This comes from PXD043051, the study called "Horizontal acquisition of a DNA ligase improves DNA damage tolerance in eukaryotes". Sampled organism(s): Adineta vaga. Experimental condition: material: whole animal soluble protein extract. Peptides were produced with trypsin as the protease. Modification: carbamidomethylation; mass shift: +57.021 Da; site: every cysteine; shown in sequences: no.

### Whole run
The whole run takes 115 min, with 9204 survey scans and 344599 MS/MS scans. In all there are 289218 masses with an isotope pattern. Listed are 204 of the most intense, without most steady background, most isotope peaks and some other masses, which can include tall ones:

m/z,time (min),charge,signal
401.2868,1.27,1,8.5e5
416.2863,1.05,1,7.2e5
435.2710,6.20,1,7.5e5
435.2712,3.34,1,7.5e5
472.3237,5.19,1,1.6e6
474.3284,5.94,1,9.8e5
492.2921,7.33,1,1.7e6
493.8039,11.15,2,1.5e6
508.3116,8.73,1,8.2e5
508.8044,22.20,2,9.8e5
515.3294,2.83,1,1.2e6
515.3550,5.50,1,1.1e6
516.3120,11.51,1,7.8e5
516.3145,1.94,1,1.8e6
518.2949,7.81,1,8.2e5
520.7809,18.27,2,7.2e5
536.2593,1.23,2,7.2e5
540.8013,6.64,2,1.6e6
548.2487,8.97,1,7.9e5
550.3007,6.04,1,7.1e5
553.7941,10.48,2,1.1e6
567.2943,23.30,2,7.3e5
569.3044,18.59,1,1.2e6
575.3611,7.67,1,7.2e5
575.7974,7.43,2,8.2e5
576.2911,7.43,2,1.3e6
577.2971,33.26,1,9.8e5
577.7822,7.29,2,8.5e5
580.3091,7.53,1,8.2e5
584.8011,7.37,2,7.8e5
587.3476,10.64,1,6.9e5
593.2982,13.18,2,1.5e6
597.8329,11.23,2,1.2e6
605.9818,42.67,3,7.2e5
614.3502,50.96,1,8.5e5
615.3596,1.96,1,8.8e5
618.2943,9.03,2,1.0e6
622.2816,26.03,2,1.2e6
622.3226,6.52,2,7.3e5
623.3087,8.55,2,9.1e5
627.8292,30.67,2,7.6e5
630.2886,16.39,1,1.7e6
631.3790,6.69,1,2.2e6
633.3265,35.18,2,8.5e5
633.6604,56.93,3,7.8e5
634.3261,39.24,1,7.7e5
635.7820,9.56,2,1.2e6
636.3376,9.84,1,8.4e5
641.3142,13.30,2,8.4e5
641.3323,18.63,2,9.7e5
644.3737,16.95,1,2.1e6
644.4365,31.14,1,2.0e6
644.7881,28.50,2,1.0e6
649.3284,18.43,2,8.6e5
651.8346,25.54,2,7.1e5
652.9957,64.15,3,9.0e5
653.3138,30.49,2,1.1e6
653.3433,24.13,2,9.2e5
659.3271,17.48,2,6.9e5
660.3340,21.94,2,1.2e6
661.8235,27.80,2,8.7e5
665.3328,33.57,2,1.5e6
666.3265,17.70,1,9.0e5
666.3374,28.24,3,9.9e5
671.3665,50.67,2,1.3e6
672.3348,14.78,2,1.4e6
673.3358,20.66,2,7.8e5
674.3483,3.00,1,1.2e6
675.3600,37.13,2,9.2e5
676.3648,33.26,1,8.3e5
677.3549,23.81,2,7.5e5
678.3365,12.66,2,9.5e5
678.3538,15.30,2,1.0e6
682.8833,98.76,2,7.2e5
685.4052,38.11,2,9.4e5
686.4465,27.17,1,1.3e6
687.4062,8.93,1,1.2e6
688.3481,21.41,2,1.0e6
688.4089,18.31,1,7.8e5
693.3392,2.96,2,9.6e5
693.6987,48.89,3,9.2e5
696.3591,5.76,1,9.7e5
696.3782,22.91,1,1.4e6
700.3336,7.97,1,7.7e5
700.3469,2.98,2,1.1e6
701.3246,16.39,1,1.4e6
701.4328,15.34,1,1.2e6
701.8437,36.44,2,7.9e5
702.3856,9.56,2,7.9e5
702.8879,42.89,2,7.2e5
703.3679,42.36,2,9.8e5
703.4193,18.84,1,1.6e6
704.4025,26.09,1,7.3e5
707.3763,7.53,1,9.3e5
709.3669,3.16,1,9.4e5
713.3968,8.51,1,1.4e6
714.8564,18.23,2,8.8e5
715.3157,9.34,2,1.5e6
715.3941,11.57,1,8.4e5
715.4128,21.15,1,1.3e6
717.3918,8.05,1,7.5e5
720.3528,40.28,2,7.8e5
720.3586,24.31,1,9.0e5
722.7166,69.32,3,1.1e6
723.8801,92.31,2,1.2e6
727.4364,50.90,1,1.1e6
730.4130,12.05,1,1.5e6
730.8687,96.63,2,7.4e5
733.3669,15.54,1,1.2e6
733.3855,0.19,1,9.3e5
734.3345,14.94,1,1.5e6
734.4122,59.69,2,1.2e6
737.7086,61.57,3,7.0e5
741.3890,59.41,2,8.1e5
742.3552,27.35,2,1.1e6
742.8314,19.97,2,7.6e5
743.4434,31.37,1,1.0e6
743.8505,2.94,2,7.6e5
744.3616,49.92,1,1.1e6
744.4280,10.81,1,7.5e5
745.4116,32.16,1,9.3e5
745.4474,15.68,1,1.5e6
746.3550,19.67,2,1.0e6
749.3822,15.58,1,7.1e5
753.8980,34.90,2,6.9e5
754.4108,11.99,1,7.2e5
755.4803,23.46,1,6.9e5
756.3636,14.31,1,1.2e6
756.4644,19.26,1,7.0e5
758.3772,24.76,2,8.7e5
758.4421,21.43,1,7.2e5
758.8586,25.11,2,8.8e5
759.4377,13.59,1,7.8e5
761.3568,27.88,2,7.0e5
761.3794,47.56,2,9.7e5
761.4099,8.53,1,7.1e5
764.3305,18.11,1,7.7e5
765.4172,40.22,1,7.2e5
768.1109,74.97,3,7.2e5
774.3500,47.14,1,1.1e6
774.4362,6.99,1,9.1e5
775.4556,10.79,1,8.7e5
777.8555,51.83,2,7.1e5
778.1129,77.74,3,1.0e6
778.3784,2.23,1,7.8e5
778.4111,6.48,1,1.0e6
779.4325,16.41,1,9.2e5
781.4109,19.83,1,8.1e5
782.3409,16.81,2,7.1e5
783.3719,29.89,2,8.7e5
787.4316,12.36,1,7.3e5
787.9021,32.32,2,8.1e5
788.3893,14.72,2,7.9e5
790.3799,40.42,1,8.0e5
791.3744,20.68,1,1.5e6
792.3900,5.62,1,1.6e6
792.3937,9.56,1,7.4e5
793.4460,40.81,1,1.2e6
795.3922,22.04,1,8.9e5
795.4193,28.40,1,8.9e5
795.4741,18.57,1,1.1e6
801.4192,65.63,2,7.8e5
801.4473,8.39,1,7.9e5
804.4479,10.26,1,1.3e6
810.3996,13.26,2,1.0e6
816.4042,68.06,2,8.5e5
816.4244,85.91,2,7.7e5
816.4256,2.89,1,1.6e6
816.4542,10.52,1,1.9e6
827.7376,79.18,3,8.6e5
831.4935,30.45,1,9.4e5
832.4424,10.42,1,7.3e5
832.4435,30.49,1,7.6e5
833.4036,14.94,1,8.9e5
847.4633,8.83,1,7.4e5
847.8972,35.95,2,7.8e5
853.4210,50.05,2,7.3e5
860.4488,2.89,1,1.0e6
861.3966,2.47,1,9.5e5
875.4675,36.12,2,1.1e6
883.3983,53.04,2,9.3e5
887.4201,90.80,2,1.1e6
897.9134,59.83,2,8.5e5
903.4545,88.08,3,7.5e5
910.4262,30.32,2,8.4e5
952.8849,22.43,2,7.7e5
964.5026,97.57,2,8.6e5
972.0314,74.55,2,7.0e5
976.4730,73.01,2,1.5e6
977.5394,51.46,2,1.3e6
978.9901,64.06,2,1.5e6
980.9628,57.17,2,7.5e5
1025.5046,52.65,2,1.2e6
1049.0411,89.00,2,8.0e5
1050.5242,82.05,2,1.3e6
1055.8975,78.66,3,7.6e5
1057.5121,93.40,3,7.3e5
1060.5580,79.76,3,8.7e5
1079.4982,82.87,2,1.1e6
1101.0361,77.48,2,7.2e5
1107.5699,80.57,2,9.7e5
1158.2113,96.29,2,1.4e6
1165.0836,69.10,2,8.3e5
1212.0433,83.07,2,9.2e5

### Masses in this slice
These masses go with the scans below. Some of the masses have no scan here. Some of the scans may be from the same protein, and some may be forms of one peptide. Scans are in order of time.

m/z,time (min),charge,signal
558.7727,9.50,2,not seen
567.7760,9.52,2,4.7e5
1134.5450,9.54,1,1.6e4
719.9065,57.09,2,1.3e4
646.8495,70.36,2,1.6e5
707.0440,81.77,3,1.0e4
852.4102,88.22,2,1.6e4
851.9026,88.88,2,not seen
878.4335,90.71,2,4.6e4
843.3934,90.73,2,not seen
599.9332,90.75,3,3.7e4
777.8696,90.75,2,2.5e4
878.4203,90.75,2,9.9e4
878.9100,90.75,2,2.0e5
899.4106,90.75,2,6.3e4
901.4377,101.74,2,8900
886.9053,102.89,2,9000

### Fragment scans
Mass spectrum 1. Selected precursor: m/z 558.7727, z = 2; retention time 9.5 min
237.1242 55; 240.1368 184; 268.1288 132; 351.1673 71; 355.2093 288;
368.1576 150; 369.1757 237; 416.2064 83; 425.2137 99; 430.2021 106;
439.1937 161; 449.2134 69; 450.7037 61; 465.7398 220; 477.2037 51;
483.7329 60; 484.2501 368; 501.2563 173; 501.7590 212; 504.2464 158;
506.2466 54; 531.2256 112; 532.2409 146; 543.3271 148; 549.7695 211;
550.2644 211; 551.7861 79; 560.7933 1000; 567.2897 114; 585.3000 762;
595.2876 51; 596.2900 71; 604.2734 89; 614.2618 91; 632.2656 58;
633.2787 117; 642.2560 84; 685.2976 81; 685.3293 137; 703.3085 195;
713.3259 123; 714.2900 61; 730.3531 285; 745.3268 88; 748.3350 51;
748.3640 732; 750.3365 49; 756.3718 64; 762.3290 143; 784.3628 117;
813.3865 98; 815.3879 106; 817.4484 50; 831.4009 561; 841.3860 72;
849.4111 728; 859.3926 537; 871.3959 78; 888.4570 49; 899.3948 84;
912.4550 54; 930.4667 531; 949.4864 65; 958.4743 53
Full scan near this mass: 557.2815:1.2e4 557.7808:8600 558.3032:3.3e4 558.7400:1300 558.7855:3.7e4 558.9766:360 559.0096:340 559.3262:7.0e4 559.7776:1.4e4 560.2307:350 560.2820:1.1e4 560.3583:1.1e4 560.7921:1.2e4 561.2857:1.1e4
Candidates, best first:
1. DAVT(-18.01)YTEHAK (fairly confident)
Protein: Histone H2B (VCS650_LOCUS16817, A0A814JND8, Adineta steineri)
Annotated peaks: 268.1288 b3-H2O+, 351.1673 b4-H2O+, 355.2093 y3+, 368.1576 internal TEH, 369.1757 b4+, 416.2064 y7++, 439.1937 internal TEHA, 465.7398 y8++, 484.2501 y4+, 501.2563 y9++, 501.7590 y9++ M+1, 504.2464 a5+, 532.2409 b5+, 549.7695 precursor-H2O++, 550.2644 precursor-NH3++, 567.2897 y5-H2O+, 585.3000 y5+, 633.2787 b6+, 730.3531 y6-H2O+, 748.3640 y6+, 762.3290 b7+, 813.3865 y7-H2O+, 831.4009 y7+, 871.3959 a8+, 899.3948 b8+, 912.4550 y8-H2O+, 930.4667 y8+

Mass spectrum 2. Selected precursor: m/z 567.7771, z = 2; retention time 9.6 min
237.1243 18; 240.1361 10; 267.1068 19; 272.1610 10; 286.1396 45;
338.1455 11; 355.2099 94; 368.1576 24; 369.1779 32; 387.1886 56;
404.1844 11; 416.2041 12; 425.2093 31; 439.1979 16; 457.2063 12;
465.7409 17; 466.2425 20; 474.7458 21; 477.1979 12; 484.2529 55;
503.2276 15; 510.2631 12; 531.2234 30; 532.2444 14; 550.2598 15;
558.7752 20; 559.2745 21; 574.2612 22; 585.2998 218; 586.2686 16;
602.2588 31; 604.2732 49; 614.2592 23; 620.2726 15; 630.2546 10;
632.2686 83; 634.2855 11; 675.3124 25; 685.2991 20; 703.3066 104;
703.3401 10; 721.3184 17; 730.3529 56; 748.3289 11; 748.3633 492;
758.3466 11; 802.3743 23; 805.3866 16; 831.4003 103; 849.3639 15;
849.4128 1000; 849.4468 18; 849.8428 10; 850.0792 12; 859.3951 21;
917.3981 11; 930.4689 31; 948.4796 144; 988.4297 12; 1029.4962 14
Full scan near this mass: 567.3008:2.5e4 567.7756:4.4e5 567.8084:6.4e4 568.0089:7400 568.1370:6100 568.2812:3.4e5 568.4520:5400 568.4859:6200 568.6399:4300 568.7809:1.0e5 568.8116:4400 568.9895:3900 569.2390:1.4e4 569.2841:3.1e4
Against scan 1, this peptide measures about 18.01 Da heavier. The peaks in common include scan 1's y3+, y4+, y5+ and y6+. Shifted by that mass, divided by the ion's charge: scan 1's b4+ to 387.1886, b8+ to 917.3981, y7+ to 849.4128, y7++ to 425.2093, y8+ to 948.4796.
Candidates, best first:
1. DAVTYTEHAK (confident)
Protein: Histone H2B (VCS650_LOCUS16817, A0A814JND8, Adineta steineri)
Annotated peaks: 267.1068 internal EH, 272.1610 internal AVT, 286.1396 b3+, 338.1455 internal EHA, 355.2099 y3+, 368.1576 internal TEH, 369.1779 b4-H2O+, 387.1886 b4+, 416.2041 y7-H2O++, 425.2093 y7++, 439.1979 internal TEHA, 465.7409 y8-H2O++, 466.2425 y4-H2O+, 474.7458 y8++, 484.2529 y4+, 510.2631 y9++, 531.2234 internal YTEH, 532.2444 b5-H2O+, 558.7752 precursor-H2O++, 559.2745 precursor-H2O++ M+1, 585.2998 y5+, 730.3529 y6-H2O+, 748.3633 y6+, 831.4003 y7-H2O+, 849.4128 y7+, 917.3981 b8+, 930.4689 y8-H2O+, 948.4796 y8+

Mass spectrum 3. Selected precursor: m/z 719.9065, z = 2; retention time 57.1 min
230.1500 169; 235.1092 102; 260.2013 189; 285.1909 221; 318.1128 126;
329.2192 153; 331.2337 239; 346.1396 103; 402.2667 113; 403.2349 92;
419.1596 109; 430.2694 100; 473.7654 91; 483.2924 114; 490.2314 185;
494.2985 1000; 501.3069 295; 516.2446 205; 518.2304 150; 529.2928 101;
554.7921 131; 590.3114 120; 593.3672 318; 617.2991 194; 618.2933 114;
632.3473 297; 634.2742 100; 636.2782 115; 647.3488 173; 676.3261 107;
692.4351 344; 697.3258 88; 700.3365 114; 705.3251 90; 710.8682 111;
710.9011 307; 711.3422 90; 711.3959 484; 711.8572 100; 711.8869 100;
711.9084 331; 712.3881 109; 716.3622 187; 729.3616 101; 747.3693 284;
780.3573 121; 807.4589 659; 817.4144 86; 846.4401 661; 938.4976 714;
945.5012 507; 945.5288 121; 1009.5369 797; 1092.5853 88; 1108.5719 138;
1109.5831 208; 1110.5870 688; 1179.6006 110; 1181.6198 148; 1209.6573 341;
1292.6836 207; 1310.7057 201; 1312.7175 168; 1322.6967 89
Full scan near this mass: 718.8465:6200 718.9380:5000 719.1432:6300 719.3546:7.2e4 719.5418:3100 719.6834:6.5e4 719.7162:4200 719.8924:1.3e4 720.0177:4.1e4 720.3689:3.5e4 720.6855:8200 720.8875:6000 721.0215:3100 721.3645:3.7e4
Candidates, best first:
1. KTVTAMDVVYALK (confident)
Protein: Histone H2B (VCS650_LOCUS16817, A0A814JND8, Adineta steineri)
Annotated peaks: 230.1500 b2+, 235.1092 internal YA, 260.2013 y2+, 318.1128 internal AMD, 329.2192 b3+, 331.2337 y3+, 419.1596 internal TAMD, 430.2694 b4+, 483.2924 b5-H2O+, 494.2985 y4+, 501.3069 b5+, 554.7921 b10++, 590.3114 b11++, 593.3672 y5+, 632.3473 b6+, 647.3488 y12-NH3++, 692.4351 y6+, 710.9011 precursor-H2O++, 711.3959 precursor-NH3++, 729.3616 b7-H2O+, 747.3693 b7+, 807.4589 y7+, 846.4401 b8+, 938.4976 y8+, 945.5012 b9+, 1009.5369 y9+, 1092.5853 y10-H2O+, 1108.5719 b10+, 1110.5870 y10+, 1179.6006 b11+, 1209.6573 y11+, 1292.6836 b12+, 1310.7057 y12+

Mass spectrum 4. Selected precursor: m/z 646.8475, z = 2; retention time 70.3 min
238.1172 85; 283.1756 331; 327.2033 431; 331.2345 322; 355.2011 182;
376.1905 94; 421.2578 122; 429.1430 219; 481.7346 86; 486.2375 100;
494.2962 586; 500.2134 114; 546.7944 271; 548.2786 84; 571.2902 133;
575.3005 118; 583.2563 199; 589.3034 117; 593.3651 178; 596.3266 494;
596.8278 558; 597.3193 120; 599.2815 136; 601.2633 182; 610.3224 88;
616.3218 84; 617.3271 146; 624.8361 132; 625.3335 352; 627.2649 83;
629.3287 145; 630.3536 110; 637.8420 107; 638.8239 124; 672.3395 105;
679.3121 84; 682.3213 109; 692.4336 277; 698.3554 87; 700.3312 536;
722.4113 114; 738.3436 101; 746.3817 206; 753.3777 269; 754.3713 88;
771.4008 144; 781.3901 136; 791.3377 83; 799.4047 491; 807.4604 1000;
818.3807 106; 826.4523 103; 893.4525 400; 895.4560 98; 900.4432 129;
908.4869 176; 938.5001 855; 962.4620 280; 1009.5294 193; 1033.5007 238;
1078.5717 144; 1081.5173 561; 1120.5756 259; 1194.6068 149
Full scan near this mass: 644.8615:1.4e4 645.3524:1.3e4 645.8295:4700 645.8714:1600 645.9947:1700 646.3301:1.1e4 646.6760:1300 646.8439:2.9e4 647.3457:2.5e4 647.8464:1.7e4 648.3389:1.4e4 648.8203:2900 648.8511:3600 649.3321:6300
Compared with scan 3, this peptide measures about 146.12 Da lighter. Recurring here: scan 3's y3+, y4+, y5+, y6+, y7+, y8+ and y9+. Shifted by that mass: that scan's b6+ to 486.2375 (b5+ here), b7+ to 601.2633 (b6+ here), b8+ to 700.3312 (b7+ here), b10+ to 962.4620 (b9+ here), b11+ to 1033.5007 (b10+ here).
Candidates, best first:
1. TVT(-18.01)AMDVVYALK (leaning)
2. T(-18.01)VTAMDVVYALK (doubtful)
Protein: Histone H2B (VCS650_LOCUS16817, A0A814JND8, Adineta steineri)
Annotated peaks (best match): 327.2033 a4+, 331.2345 y3+, 355.2011 b4+, 486.2375 b5+, 494.2962 y4+, 546.7944 y10++, 583.2563 b6-H2O+, 593.3651 y5+, 596.3266 y11++, 596.8278 y11++ M+1, 601.2633 b6+, 637.8420 precursor-H2O++, 672.3395 a7+, 682.3213 b7-H2O+, 692.4336 y6+, 700.3312 b7+, 771.4008 a8+, 781.3901 b8-H2O+, 799.4047 b8+, 807.4604 y7+, 938.5001 y8+, 962.4620 b9+, 1009.5294 y9+, 1033.5007 b10+

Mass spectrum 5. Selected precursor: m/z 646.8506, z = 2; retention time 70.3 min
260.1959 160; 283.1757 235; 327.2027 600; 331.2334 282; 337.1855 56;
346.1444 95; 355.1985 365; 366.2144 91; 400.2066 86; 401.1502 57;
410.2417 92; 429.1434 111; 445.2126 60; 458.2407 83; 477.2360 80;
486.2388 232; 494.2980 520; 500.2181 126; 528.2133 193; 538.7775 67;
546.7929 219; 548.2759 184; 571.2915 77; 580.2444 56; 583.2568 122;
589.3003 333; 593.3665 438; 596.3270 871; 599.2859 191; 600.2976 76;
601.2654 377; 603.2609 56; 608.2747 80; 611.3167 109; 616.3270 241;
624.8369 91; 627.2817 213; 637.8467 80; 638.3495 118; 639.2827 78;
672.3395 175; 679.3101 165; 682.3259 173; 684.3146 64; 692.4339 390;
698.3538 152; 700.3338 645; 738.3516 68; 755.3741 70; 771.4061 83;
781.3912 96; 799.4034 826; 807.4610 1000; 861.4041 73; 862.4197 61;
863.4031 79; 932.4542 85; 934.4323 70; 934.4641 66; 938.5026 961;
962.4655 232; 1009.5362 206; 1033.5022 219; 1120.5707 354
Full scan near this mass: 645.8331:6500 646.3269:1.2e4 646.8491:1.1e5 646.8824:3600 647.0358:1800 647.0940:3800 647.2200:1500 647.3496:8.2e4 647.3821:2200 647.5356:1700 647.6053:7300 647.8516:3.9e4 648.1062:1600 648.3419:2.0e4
Relative to scan 3, the neutral mass is about 146.11 Da lighter. Recurring here: that scan's y2+, y3+, y4+, y5+, y6+, y7+, y8+ and y9+. Moved by the same mass: scan 3's b5+ to 355.1985 (b4+ here), b6+ to 486.2388 (b5+ here), b7+ to 601.2654 (b6+ here), b8+ to 700.3338 (b7+ here), b9+ to 799.4034 (b8+ here).
Candidates, best first:
1. TVT(-18.01)AMDVVYALK (fairly confident)
2. T(-18.01)VTAMDVVYALK (doubtful)
Protein: Histone H2B (VCS650_LOCUS16817, A0A814JND8, Adineta steineri)
Annotated peaks (best match): 260.1959 y2+, 327.2027 a4+, 331.2334 y3+, 337.1855 b4-H2O+, 346.1444 internal MDV, 355.1985 b4+, 401.1502 internal T(-18.01)AMD, 445.2126 internal MDVV, 458.2407 a5+, 477.2360 internal DVVY, 486.2388 b5+, 494.2980 y4+, 546.7929 y10++, 583.2568 b6-H2O+, 593.3665 y5+, 596.3270 y11++, 601.2654 b6+, 637.8467 precursor-H2O++, 638.3495 precursor-H2O++ M+1, 672.3395 a7+, 682.3259 b7-H2O+, 692.4339 y6+, 700.3338 b7+, 771.4061 a8+, 781.3912 b8-H2O+, 799.4034 b8+, 807.4610 y7+, 938.5026 y8+, 962.4655 b9+, 1009.5362 y9+, 1033.5022 b10+

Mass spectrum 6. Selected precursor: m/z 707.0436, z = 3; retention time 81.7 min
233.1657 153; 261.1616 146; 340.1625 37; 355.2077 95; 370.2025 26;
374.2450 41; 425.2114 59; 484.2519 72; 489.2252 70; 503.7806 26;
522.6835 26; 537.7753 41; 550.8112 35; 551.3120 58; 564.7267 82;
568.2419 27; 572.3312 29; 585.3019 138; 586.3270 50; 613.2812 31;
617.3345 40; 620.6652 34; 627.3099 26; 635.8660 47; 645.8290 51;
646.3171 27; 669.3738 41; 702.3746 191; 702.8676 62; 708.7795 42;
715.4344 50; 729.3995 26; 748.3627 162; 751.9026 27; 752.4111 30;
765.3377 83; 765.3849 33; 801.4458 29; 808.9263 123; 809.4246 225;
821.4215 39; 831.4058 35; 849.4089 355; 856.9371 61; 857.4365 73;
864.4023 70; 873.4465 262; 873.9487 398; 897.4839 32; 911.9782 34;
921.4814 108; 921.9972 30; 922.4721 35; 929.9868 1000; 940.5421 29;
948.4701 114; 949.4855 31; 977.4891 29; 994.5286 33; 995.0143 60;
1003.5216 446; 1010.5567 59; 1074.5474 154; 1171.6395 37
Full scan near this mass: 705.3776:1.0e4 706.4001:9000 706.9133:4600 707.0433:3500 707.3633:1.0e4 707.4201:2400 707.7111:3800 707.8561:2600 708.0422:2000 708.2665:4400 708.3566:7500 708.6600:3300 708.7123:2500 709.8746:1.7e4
Against scan 2, the neutral mass is about 984.57 Da heavier. Recurring here: that scan's y3+, y4+, y5+, y6+, y7+, y7++ and y8+.
Candidates, best first:
1. IFLENVIRDAVTYTEHAK (confident)
Protein: Histone H2B (VCS650_LOCUS16817, A0A814JND8, Adineta steineri)
Annotated peaks: 233.1657 a2+, 261.1616 b2+, 355.2077 y3+, 374.2450 b3+, 425.2114 y7++, 484.2519 y4+, 550.8112 b9++, 585.3019 y5+, 586.3270 b10++, 617.3345 b5+, 635.8660 b11++, 645.8290 y11++, 702.3746 y12++, 748.3627 y6+, 751.9026 y13++, 752.4111 y13++ M+1, 808.9263 y14++, 809.4246 b14-H2O++, 831.4058 y7-H2O+, 849.4089 y7+, 873.4465 y15++, 873.9487 b15-H2O++, 921.4814 y16-NH3++, 929.9868 y16++, 948.4701 y8+, 994.5286 y17-H2O++, 995.0143 y17-NH3++, 1003.5216 y17++, 1171.6395 b10+

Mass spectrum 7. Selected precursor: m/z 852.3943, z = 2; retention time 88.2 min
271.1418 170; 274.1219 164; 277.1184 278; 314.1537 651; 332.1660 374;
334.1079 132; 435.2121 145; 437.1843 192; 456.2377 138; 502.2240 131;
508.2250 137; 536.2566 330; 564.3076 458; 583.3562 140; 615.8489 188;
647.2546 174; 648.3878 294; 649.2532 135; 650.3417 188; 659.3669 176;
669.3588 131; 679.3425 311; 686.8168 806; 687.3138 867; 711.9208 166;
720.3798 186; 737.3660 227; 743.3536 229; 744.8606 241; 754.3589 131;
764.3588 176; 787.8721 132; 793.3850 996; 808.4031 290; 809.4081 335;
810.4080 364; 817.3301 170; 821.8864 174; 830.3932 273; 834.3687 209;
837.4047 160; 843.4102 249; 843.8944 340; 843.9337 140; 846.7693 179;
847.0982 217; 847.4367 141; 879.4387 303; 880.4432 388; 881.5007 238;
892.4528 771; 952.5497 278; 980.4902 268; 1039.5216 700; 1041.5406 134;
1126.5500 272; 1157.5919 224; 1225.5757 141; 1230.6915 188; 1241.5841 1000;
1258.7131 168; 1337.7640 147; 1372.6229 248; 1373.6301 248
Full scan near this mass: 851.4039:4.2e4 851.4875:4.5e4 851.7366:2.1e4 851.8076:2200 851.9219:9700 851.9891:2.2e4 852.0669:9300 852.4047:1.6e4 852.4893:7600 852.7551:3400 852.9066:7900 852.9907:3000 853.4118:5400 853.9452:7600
Candidates, best first:
1. MSIMN(+0.98)SFVNDIFER (confident)
Protein: Histone H2B (VCS650_LOCUS16817, A0A814JND8, Adineta steineri)
Annotated peaks: 277.1184 internal FE, 314.1537 b3-H2O+, 332.1660 b3+, 334.1079 internal MN(+0.98)S, 564.3076 y4+, 647.2546 b6-H2O+, 679.3425 y5+, 686.8168 y11++, 687.3138 y11++ M+1, 743.3536 y12++, 793.3850 y6+, 892.4528 y7+, 1039.5216 y8+, 1126.5500 y9+, 1241.5841 y10+, 1372.6229 y11+, 1373.6301 y11+ M+1

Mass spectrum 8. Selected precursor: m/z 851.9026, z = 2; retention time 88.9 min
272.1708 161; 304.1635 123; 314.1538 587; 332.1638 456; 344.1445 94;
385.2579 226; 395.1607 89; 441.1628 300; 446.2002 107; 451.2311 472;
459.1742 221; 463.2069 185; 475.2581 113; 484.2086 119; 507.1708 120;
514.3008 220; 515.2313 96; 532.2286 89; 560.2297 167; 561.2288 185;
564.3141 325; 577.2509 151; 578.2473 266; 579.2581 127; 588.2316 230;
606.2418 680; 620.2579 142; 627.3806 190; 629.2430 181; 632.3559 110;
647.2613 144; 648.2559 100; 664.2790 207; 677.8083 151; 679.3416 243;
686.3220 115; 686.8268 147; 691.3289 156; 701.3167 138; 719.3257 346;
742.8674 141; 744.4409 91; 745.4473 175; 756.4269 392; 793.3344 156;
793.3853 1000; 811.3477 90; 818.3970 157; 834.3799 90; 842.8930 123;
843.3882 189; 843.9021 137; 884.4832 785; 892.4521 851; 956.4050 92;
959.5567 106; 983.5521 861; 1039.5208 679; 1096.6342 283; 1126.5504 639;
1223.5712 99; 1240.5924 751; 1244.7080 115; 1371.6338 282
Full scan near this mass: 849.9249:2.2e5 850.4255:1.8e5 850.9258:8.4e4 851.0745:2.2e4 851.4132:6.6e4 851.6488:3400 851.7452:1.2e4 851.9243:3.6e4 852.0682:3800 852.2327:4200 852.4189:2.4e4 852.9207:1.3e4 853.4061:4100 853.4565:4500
Compared with scan 7, the neutral mass is about 0.98 Da lighter. Shared peaks include scan 7's b3+, y4+, y5+, y6+, y7+, y8+ and y9+. Shifted by that mass, divided by the ion's charge: scan 7's y10+ to 1240.5924, y11+ to 1371.6338, y11++ to 686.3220, y12++ to 742.8674.
Candidates, best first:
1. MSIMNSFVNDIFER (confident)
Protein: Histone H2B (VCS650_LOCUS16817, A0A814JND8, Adineta steineri)
Annotated peaks: 304.1635 y2+, 314.1538 b3-H2O+, 332.1638 b3+, 451.2311 y3+, 463.2069 b4+, 564.3141 y4+, 577.2509 b5+, 664.2790 b6+, 677.8083 y11-NH3++, 679.3416 y5+, 686.3220 y11++, 686.8268 y11++ M+1, 742.8674 y12++, 793.3344 b7-H2O+, 793.3853 y6+, 811.3477 b7+, 842.8930 precursor-H2O++, 843.3882 precursor-NH3++, 892.4521 y7+, 1039.5208 y8+, 1126.5504 y9+, 1223.5712 y10-NH3+, 1240.5924 y10+, 1371.6338 y11+

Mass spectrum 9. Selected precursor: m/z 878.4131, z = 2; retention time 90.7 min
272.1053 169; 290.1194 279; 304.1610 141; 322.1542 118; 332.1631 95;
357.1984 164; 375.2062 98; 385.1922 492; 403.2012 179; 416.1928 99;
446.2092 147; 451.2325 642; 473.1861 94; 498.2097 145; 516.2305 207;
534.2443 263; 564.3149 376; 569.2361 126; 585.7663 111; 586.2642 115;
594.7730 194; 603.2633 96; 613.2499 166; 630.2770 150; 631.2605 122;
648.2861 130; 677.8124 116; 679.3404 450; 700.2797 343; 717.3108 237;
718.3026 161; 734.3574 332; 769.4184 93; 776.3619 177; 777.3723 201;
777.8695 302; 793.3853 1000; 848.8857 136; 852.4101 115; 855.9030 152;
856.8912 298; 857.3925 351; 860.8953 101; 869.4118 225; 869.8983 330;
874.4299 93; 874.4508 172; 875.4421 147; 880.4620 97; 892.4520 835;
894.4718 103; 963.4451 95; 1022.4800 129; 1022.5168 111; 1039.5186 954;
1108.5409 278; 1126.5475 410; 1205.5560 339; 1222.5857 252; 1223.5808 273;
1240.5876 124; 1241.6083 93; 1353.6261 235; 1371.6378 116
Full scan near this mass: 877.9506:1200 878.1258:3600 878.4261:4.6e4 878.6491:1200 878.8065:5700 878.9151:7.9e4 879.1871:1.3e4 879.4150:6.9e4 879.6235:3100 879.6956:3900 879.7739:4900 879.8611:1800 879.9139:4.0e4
Compared with scan 8, this peptide measures about 53.02 Da heavier. The peaks in common include that scan's y2+, y3+, y4+, y5+, y6+, y7+ and y8+. Shifted by that mass: that scan's b6+ to 717.3108 (b7+ here).
Candidates, best first:
1. AMSIMNS(-18.01)FVNDIFER (fairly confident)
Protein: Histone H2B (VCS650_LOCUS16817, A0A814JND8, Adineta steineri)
Annotated peaks: 272.1053 b3-H2O+, 290.1194 b3+, 304.1610 y2+, 332.1631 internal MSI, 375.2062 a4+, 385.1922 b4-H2O+, 403.2012 b4+, 446.2092 internal SIMN, 451.2325 y3+, 516.2305 b5-H2O+, 534.2443 b5+, 564.3149 y4+, 630.2770 b6-H2O+, 631.2605 b6-NH3+, 648.2861 b6+, 679.3404 y5+, 700.2797 b7-NH3+, 717.3108 b7+, 776.3619 y6-NH3+, 777.3723 y13++, 777.8695 y13++ M+1, 793.3853 y6+, 869.4118 precursor-H2O++, 869.8983 precursor-NH3++, 874.4508 y7-H2O+, 892.4520 y7+, 963.4451 b9+, 1039.5186 y8+, 1108.5409 y9+, 1205.5560 y10-NH3+, 1222.5857 y10+, 1223.5808 y10+ M+1, 1353.6261 y11+

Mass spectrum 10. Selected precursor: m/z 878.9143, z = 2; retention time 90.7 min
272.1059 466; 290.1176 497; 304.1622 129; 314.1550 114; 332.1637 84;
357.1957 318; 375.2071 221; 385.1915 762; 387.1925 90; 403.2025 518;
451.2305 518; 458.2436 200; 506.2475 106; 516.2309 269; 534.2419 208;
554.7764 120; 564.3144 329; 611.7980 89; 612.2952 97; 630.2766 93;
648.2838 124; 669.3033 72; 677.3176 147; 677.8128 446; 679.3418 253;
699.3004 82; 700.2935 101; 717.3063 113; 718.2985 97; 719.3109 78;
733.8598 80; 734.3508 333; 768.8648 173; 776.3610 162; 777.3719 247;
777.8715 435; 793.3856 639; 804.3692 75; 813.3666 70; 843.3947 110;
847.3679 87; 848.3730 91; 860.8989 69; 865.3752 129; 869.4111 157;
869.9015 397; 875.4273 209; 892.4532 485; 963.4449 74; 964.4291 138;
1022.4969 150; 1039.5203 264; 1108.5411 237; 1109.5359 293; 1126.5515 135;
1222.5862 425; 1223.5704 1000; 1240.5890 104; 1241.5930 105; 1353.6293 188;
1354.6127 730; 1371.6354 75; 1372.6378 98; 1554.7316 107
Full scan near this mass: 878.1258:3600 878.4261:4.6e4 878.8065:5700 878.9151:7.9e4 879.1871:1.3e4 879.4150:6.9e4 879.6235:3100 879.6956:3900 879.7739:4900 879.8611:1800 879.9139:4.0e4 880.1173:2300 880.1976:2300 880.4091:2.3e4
Relative to scan 9, the neutral mass is about 1.00 Da heavier. Shared peaks include that scan's b5+, y2+, y3+, y4+, y5+, y6+, y7+ and y8+. Moved by the same mass, divided by the ion's charge: that scan's b7+ to 718.2985, b9+ to 964.4291, y10+ to 1223.5704, y11+ to 1354.6127, y13++ to 777.8715.
Candidates, best first:
1. AMSIMN(-17.03)SFVNDIFER (tentative)
Protein: Histone H2B (VCS650_LOCUS16817, A0A814JND8, Adineta steineri), if the peptide is right
Annotated peaks: 272.1059 b3-H2O+, 290.1176 b3+, 304.1622 y2+, 314.1550 internal MSI-H2O, 332.1637 internal MSI, 375.2071 a4+, 385.1915 b4-H2O+, 403.2025 b4+, 451.2305 y3+, 506.2475 a5+, 516.2309 b5-H2O+, 534.2419 b5+, 554.7764 y9-H2O++, 564.3144 y4+, 612.2952 y10++, 669.3033 y11-NH3++, 677.8128 y11++, 679.3418 y5+, 718.2985 b7+, 734.3508 y12++, 768.8648 y13-H2O++, 776.3610 y6-NH3+, 777.8715 y13++, 793.3856 y6+, 843.3947 y14++, 869.9015 precursor-H2O++, 875.4273 y7-NH3+, 892.4532 y7+, 964.4291 b9+, 1022.4969 y8-NH3+, 1039.5203 y8+, 1108.5411 y9-H2O+, 1109.5359 y9-NH3+, 1126.5515 y9+, 1223.5704 y10+, 1354.6127 y11+, 1554.7316 y13+

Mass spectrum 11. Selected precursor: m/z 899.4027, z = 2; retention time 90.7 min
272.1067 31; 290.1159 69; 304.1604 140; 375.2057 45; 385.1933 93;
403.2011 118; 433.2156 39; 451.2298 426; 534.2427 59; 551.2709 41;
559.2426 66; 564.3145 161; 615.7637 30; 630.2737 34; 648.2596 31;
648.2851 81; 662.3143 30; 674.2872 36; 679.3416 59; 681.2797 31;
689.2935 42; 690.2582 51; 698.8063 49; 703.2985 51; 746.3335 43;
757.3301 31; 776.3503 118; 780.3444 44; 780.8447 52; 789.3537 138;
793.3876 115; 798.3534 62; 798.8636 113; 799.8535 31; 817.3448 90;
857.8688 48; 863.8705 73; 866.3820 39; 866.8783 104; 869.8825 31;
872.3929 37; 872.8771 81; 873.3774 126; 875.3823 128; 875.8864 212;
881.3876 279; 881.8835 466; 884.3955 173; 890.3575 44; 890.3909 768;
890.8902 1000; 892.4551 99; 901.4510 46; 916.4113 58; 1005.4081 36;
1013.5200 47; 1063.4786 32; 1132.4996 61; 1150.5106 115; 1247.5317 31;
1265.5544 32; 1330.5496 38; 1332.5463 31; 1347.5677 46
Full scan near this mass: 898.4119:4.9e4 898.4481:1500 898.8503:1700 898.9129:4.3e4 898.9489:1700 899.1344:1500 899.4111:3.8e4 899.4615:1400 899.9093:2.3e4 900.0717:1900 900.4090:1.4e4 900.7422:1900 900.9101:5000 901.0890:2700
Compared with scan 9, the neutral mass is about 41.98 Da heavier. Recurring here: scan 9's b3+, b4+, b5+, b6+, y2+, y3+ and y4+. Moved by the same mass, divided by the ion's charge: that scan's y9+ to 1150.5106, y13++ to 798.3534.
Candidates, best first:
1. AMSIMNSFVNDIFER with an aluminium ion in place of three protons (+23.958 Da); the site is not settled (fairly confident)
Protein: Histone H2B (VCS650_LOCUS16817, A0A814JND8, Adineta steineri)
Annotated peaks: 272.1067 b3-H2O+, 290.1159 b3+, 304.1604 y2+, 375.2057 a4+, 385.1933 b4-H2O+, 403.2011 b4+, 433.2156 y3-H2O+, 451.2298 y3+, 534.2427 b5+, 564.3145 y4+, 630.2737 b6-H2O+, 648.2851 b6+, 689.2935 y11-H2O++, 703.2985 y5+, 746.3335 y12-NH3++, 789.3537 y13-H2O++, 798.3534 y13++, 817.3448 y6+, 890.3909 precursor-H2O++, 890.8902 precursor-NH3++, 916.4113 y7+, 1063.4786 y8+, 1132.4996 y9-H2O+, 1150.5106 y9+, 1247.5317 y10-NH3+, 1330.5496 b12-NH3+, 1347.5677 b12+

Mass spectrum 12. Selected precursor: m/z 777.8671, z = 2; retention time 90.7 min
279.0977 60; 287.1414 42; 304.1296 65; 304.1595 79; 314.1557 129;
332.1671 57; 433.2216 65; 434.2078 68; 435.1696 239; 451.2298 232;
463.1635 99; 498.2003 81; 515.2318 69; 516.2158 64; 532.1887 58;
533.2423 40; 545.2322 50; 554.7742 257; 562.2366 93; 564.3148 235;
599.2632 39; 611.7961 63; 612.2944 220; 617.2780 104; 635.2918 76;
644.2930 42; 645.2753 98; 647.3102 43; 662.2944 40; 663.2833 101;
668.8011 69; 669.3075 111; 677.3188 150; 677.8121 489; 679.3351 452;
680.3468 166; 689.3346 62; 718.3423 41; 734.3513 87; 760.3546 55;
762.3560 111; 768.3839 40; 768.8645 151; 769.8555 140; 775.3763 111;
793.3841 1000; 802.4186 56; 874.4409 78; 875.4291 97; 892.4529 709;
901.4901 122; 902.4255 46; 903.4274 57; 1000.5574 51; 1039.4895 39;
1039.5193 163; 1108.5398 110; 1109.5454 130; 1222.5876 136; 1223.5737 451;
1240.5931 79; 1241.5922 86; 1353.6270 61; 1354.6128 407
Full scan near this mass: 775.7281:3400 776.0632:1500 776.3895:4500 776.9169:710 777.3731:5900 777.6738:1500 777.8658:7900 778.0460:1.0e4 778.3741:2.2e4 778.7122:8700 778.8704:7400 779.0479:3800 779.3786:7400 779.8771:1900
Relative to scan 8, the neutral mass is about 148.07 Da lighter. Recurring here: scan 8's y2+, y3+, y4+, y5+, y6+, y7+ and y8+. Moved by the same mass, divided by the ion's charge: that scan's b6+ to 516.2158 (b5+ here), b7+ to 663.2833 (b6+ here), y11+ to 1223.5737 (y10+ here), y11++ to 612.2944 (y10++ here).
Candidates, best first:
1. SIMN(-17.03)SFVNDIFER (leaning)
Protein: Histone H2B (VCS650_LOCUS16817, A0A814JND8, Adineta steineri), if the peptide is right
Annotated peaks: 304.1595 y2+, 314.1557 b3-H2O+, 332.1671 b3+, 433.2216 y3-H2O+, 434.2078 y3-NH3+, 451.2298 y3+, 463.1635 internal MN(-17.03)SF, 498.2003 b5-H2O+, 516.2158 b5+, 554.7742 y9-H2O++, 564.3148 y4+, 612.2944 y10++, 645.2753 b6-H2O+, 663.2833 b6+, 668.8011 y11-H2O++, 669.3075 y11-NH3++, 677.8121 y11++, 679.3351 y5+, 734.3513 y12++, 762.3560 b7+, 768.8645 precursor-H2O++, 775.3763 y6-H2O+, 793.3841 y6+, 874.4409 y7-H2O+, 875.4291 y7-NH3+, 892.4529 y7+, 1039.5193 y8+, 1108.5398 y9-H2O+, 1109.5454 y9-NH3+, 1223.5737 y10+, 1354.6128 y11+

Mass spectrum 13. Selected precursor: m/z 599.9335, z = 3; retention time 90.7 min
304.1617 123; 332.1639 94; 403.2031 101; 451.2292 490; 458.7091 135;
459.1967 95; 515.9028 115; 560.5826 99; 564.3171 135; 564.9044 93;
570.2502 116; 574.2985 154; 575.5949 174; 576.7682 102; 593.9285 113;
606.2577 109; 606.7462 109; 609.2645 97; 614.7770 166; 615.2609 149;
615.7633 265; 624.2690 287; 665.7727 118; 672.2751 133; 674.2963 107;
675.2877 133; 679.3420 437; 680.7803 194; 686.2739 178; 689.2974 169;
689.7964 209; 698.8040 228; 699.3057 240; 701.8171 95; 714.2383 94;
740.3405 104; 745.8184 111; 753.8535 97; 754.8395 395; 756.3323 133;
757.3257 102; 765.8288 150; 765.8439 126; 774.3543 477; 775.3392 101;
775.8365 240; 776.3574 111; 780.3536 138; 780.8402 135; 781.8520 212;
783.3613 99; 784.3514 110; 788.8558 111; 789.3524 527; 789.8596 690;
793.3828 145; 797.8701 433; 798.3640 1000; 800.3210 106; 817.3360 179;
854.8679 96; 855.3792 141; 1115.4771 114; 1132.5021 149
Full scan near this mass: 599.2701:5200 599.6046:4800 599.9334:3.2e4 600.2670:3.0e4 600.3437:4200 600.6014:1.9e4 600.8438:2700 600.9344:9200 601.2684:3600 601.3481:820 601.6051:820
The same neutral mass as scan 11, in a different charge state and at about the same time. Recurring here: scan 11's b4+, y2+, y3+, y4+, y6+ and y13++.
Candidates, best first:
1. AMSIMNSFVNDIFER + an aluminium ion in place of three protons (+23.958 Da) (site open) (fairly confident)
Protein: Histone H2B (VCS650_LOCUS16817, A0A814JND8, Adineta steineri)
Annotated peaks: 304.1617 y2+, 332.1639 internal MSI, 403.2031 b4+, 451.2292 y3+, 458.7091 y7++, 564.3171 y4+, 593.9285 precursor-H2O+++, 624.2690 y10-NH3++, 686.2739 y5-NH3+, 689.2974 y11-H2O++, 689.7964 y11-NH3++, 754.8395 y12++, 789.3524 y13-H2O++, 789.8596 y13-NH3++, 798.3640 y13++, 800.3210 y6-NH3+, 817.3360 y6+, 854.8679 y14-H2O++, 855.3792 y14-NH3++, 1132.5021 y9-H2O+

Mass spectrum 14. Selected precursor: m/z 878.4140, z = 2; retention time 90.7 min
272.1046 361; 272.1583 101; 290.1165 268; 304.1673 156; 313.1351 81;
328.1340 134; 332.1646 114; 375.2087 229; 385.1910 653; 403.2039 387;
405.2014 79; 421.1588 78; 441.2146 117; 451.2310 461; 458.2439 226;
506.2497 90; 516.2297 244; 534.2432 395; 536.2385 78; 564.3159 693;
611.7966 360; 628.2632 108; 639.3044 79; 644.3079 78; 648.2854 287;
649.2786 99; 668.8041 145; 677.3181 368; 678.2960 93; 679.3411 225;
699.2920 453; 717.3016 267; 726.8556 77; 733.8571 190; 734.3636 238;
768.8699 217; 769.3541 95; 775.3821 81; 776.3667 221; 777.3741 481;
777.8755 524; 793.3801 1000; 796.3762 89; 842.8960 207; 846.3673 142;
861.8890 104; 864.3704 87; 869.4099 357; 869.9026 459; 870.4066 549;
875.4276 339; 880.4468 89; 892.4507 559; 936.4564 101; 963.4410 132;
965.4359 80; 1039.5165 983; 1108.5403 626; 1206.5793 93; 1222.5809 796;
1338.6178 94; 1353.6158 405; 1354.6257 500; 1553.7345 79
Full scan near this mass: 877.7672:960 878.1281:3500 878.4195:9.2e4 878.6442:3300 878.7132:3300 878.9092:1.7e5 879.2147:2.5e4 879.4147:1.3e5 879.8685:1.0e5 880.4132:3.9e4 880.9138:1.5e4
Same precursor as scan 9 and at about the same time. Shared peaks include scan 9's y5+, y6+, y7+, y8+, y9+, y10+, y11+ and y13++.
Candidates, best first:
1. AMSIMNS(-18.01)FVNDIFER (fairly confident)
Protein: Histone H2B (VCS650_LOCUS16817, A0A814JND8, Adineta steineri)
Annotated peaks: 272.1046 b3-H2O+, 290.1165 b3+, 304.1673 y2+, 332.1646 internal MSI, 375.2087 a4+, 385.1910 b4-H2O+, 403.2039 b4+, 451.2310 y3+, 506.2497 a5+, 516.2297 b5-H2O+, 534.2432 b5+, 564.3159 y4+, 611.7966 y10++, 648.2854 b6+, 668.8041 y11-NH3++, 677.3181 y11++, 679.3411 y5+, 699.2920 b7-H2O+, 717.3016 b7+, 733.8571 y12++, 734.3636 y12++ M+1, 768.8699 y13-NH3++, 775.3821 y6-H2O+, 776.3667 y6-NH3+, 777.3741 y13++, 777.8755 y13++ M+1, 793.3801 y6+, 842.8960 y14++, 846.3673 b8-H2O+, 864.3704 b8+, 869.4099 precursor-H2O++, 869.9026 precursor-NH3++, 870.4066 precursor-NH3++ M+1, 875.4276 y7-NH3+, 892.4507 y7+, 963.4410 b9+, 1039.5165 y8+, 1108.5403 y9+, 1222.5809 y10+, 1353.6158 y11+, 1354.6257 y11+ M+1, 1553.7345 y13+

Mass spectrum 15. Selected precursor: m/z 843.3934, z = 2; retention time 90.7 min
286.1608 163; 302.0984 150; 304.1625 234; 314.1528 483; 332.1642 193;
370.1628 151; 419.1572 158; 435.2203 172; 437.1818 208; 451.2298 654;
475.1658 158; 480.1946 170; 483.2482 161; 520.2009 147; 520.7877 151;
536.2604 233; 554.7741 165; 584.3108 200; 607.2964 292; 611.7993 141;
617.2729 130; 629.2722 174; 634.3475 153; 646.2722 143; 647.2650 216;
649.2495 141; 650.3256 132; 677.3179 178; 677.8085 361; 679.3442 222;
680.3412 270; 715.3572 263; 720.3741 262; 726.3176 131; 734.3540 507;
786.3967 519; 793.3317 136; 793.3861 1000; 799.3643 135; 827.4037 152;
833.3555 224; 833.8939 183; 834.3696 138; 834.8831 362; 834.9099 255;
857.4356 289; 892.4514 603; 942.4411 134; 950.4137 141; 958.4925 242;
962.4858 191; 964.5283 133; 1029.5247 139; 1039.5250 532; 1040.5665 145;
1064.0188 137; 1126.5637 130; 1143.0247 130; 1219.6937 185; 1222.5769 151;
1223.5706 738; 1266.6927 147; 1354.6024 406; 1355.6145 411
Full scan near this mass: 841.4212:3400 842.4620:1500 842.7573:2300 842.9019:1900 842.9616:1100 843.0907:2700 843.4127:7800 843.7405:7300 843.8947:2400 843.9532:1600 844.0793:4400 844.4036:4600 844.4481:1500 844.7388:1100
Relative to scan 8, this peptide measures about 17.02 Da lighter. Recurring here: that scan's b3+, y2+, y3+, y5+, y6+, y7+, y8+ and y9+. Moved by the same mass, divided by the ion's charge: that scan's y10+ to 1223.5706, y11+ to 1354.6024, y11++ to 677.8085, y12++ to 734.3540.
Candidates, best first:
1. MSIMN(-17.03)SFVNDIFER (leaning)
Protein: Histone H2B (VCS650_LOCUS16817, A0A814JND8, Adineta steineri), if the peptide is right
Annotated peaks: 304.1625 y2+, 314.1528 b3-H2O+, 332.1642 b3+, 451.2298 y3+, 554.7741 y9-H2O++, 677.8085 y11++, 679.3442 y5+, 734.3540 y12++, 793.3861 y6+, 834.8831 precursor-NH3++, 892.4514 y7+, 1039.5250 y8+, 1126.5637 y9+, 1223.5706 y10+, 1354.6024 y11+, 1355.6145 y11+ M+1

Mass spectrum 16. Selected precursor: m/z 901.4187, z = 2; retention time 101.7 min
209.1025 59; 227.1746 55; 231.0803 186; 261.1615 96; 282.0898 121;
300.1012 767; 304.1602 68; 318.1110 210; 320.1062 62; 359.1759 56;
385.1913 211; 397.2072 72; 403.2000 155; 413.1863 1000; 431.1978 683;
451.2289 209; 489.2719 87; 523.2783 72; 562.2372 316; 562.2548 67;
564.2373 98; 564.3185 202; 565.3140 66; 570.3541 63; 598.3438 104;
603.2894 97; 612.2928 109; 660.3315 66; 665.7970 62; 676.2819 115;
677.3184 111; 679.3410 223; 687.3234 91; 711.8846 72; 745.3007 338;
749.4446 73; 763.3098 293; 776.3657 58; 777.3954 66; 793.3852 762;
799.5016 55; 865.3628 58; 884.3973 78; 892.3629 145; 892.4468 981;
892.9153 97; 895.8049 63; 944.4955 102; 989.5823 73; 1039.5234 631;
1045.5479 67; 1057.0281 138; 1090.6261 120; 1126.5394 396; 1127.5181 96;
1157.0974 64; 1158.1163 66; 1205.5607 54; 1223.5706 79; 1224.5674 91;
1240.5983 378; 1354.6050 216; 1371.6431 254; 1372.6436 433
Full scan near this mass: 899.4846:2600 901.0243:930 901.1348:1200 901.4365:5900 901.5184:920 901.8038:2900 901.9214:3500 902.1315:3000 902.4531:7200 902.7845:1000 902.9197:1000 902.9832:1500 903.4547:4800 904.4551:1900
Against scan 11, this peptide measures about 4.03 Da heavier. Shared peaks include that scan's y2+, y3+ and y4+.
Candidates, best first:
1. (+27.99)-AMSIMNSFVNDIFER (fairly confident)
Protein: Histone H2B (VCS650_LOCUS16817, A0A814JND8, Adineta steineri)
Annotated peaks: 231.0803 b2+, 261.1615 internal IF, 300.1012 b3-H2O+, 304.1602 y2+, 318.1110 b3+, 359.1759 internal IMN, 403.2000 a4+, 413.1863 b4-H2O+, 431.1978 b4+, 451.2289 y3+, 562.2372 b5+, 564.3185 y4+, 612.2928 y10-NH3++, 676.2819 b6+, 677.3184 y11-H2O++, 679.3410 y5+, 745.3007 b7-H2O+, 763.3098 b7+, 776.3657 y6-NH3+, 793.3852 y6+, 892.3629 b8-H2O+, 892.4468 y7+, 892.9153 precursor-NH3++, 1039.5234 y8+, 1126.5394 y9+, 1223.5706 y10-NH3+, 1224.5674 y10-NH3+ M+1, 1240.5983 y10+, 1354.6050 y11-NH3+, 1371.6431 y11+

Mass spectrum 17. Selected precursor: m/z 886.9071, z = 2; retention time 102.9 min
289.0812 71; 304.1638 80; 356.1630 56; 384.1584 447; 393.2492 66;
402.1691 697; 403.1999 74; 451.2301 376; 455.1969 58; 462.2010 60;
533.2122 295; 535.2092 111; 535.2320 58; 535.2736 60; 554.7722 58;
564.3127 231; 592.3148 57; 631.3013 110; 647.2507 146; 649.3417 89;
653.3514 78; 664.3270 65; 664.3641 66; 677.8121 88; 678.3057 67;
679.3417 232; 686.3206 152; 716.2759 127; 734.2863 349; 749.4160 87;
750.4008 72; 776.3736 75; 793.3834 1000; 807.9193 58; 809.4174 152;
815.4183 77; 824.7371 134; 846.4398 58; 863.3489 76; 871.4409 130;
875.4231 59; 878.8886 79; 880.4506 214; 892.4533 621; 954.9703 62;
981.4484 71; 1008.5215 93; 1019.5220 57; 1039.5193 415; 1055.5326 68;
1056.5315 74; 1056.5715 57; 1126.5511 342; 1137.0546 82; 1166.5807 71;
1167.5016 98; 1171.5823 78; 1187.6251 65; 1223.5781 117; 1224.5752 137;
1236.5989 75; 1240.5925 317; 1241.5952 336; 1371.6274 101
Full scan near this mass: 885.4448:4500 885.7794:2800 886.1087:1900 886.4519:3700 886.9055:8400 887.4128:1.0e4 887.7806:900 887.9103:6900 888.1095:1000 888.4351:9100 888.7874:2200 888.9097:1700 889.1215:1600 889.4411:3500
Candidates, best first:
1. AMSIM(+15.99)N(-17.03)SFVNDIFER (doubtful)
Protein: Histone H2B (VCS650_LOCUS16817, A0A814JND8, Adineta steineri), if the peptide is right
Annotated peaks: 304.1638 y2+, 403.1999 b4+, 451.2301 y3+, 554.7722 y9-H2O++, 564.3127 y4+, 647.2507 b6+, 679.3417 y5+, 716.2759 b7-H2O+, 734.2863 b7+, 793.3834 y6+, 863.3489 b8-H2O+, 875.4231 y7-NH3+, 892.4533 y7+, 1039.5193 y8+, 1126.5511 y9+, 1223.5781 y10+, 1224.5752 y10+ M+1

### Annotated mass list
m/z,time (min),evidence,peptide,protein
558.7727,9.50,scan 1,DAVT(-18.01)YTEHAK,Histone H2B (A0A814JND8)
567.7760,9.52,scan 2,DAVTYTEHAK,Histone H2B (A0A814JND8)
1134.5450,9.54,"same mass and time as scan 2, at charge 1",DAVTYTEHAK,Histone H2B (A0A814JND8)
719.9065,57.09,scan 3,KTVTAMDVVYALK,Histone H2B (A0A814JND8)
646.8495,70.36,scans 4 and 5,TVT(-18.01)AMDVVYALK (site uncertain),Histone H2B (A0A814JND8)
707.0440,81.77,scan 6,IFLENVIRDAVTYTEHAK,Histone H2B (A0A814JND8)
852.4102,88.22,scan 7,MSIMN(+0.98)SFVNDIFER,Histone H2B (A0A814JND8)
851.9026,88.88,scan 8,MSIMNSFVNDIFER,Histone H2B (A0A814JND8)
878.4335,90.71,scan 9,AMSIMNS(-18.01)FVNDIFER,Histone H2B (A0A814JND8)
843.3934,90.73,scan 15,MSIMN(-17.03)SFVNDIFER (uncertain),"Histone H2B (A0A814JND8), if the peptide is right"
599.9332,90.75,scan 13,AMSIMNSFVNDIFER with an aluminium ion in place of three protons (+23.958 Da) (unlocalised),Histone H2B (A0A814JND8)
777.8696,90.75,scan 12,SIMN(-17.03)SFVNDIFER (uncertain),"Histone H2B (A0A814JND8), if the peptide is right"
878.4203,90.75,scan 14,AMSIMNS(-18.01)FVNDIFER,Histone H2B (A0A814JND8)
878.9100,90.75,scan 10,AMSIMN(-17.03)SFVNDIFER (uncertain),"Histone H2B (A0A814JND8), if the peptide is right"
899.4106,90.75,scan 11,"AMSIMNSFVNDIFER and an aluminium ion in place of three protons (+23.958 Da), position not fixed by the fragments",Histone H2B (A0A814JND8)
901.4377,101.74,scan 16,(+27.99)-AMSIMNSFVNDIFER,Histone H2B (A0A814JND8)
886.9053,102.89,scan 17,AMSIM(+15.99)N(-17.03)SFVNDIFER (only a guess),"Histone H2B (A0A814JND8), if the peptide is right"

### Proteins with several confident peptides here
- Scans 1, 2, 3, 4, 5, 6, 7, 8, 9, 11, 13, 14 and 16: 6 peptides of Histone H2B (VCS650_LOCUS16817, A0A814JND8, Adineta steineri). These scans cover residues 61-75, 163-180 and 182-194 of its 254 residues. Scans 10, 12, 15 and 17 may belong here too.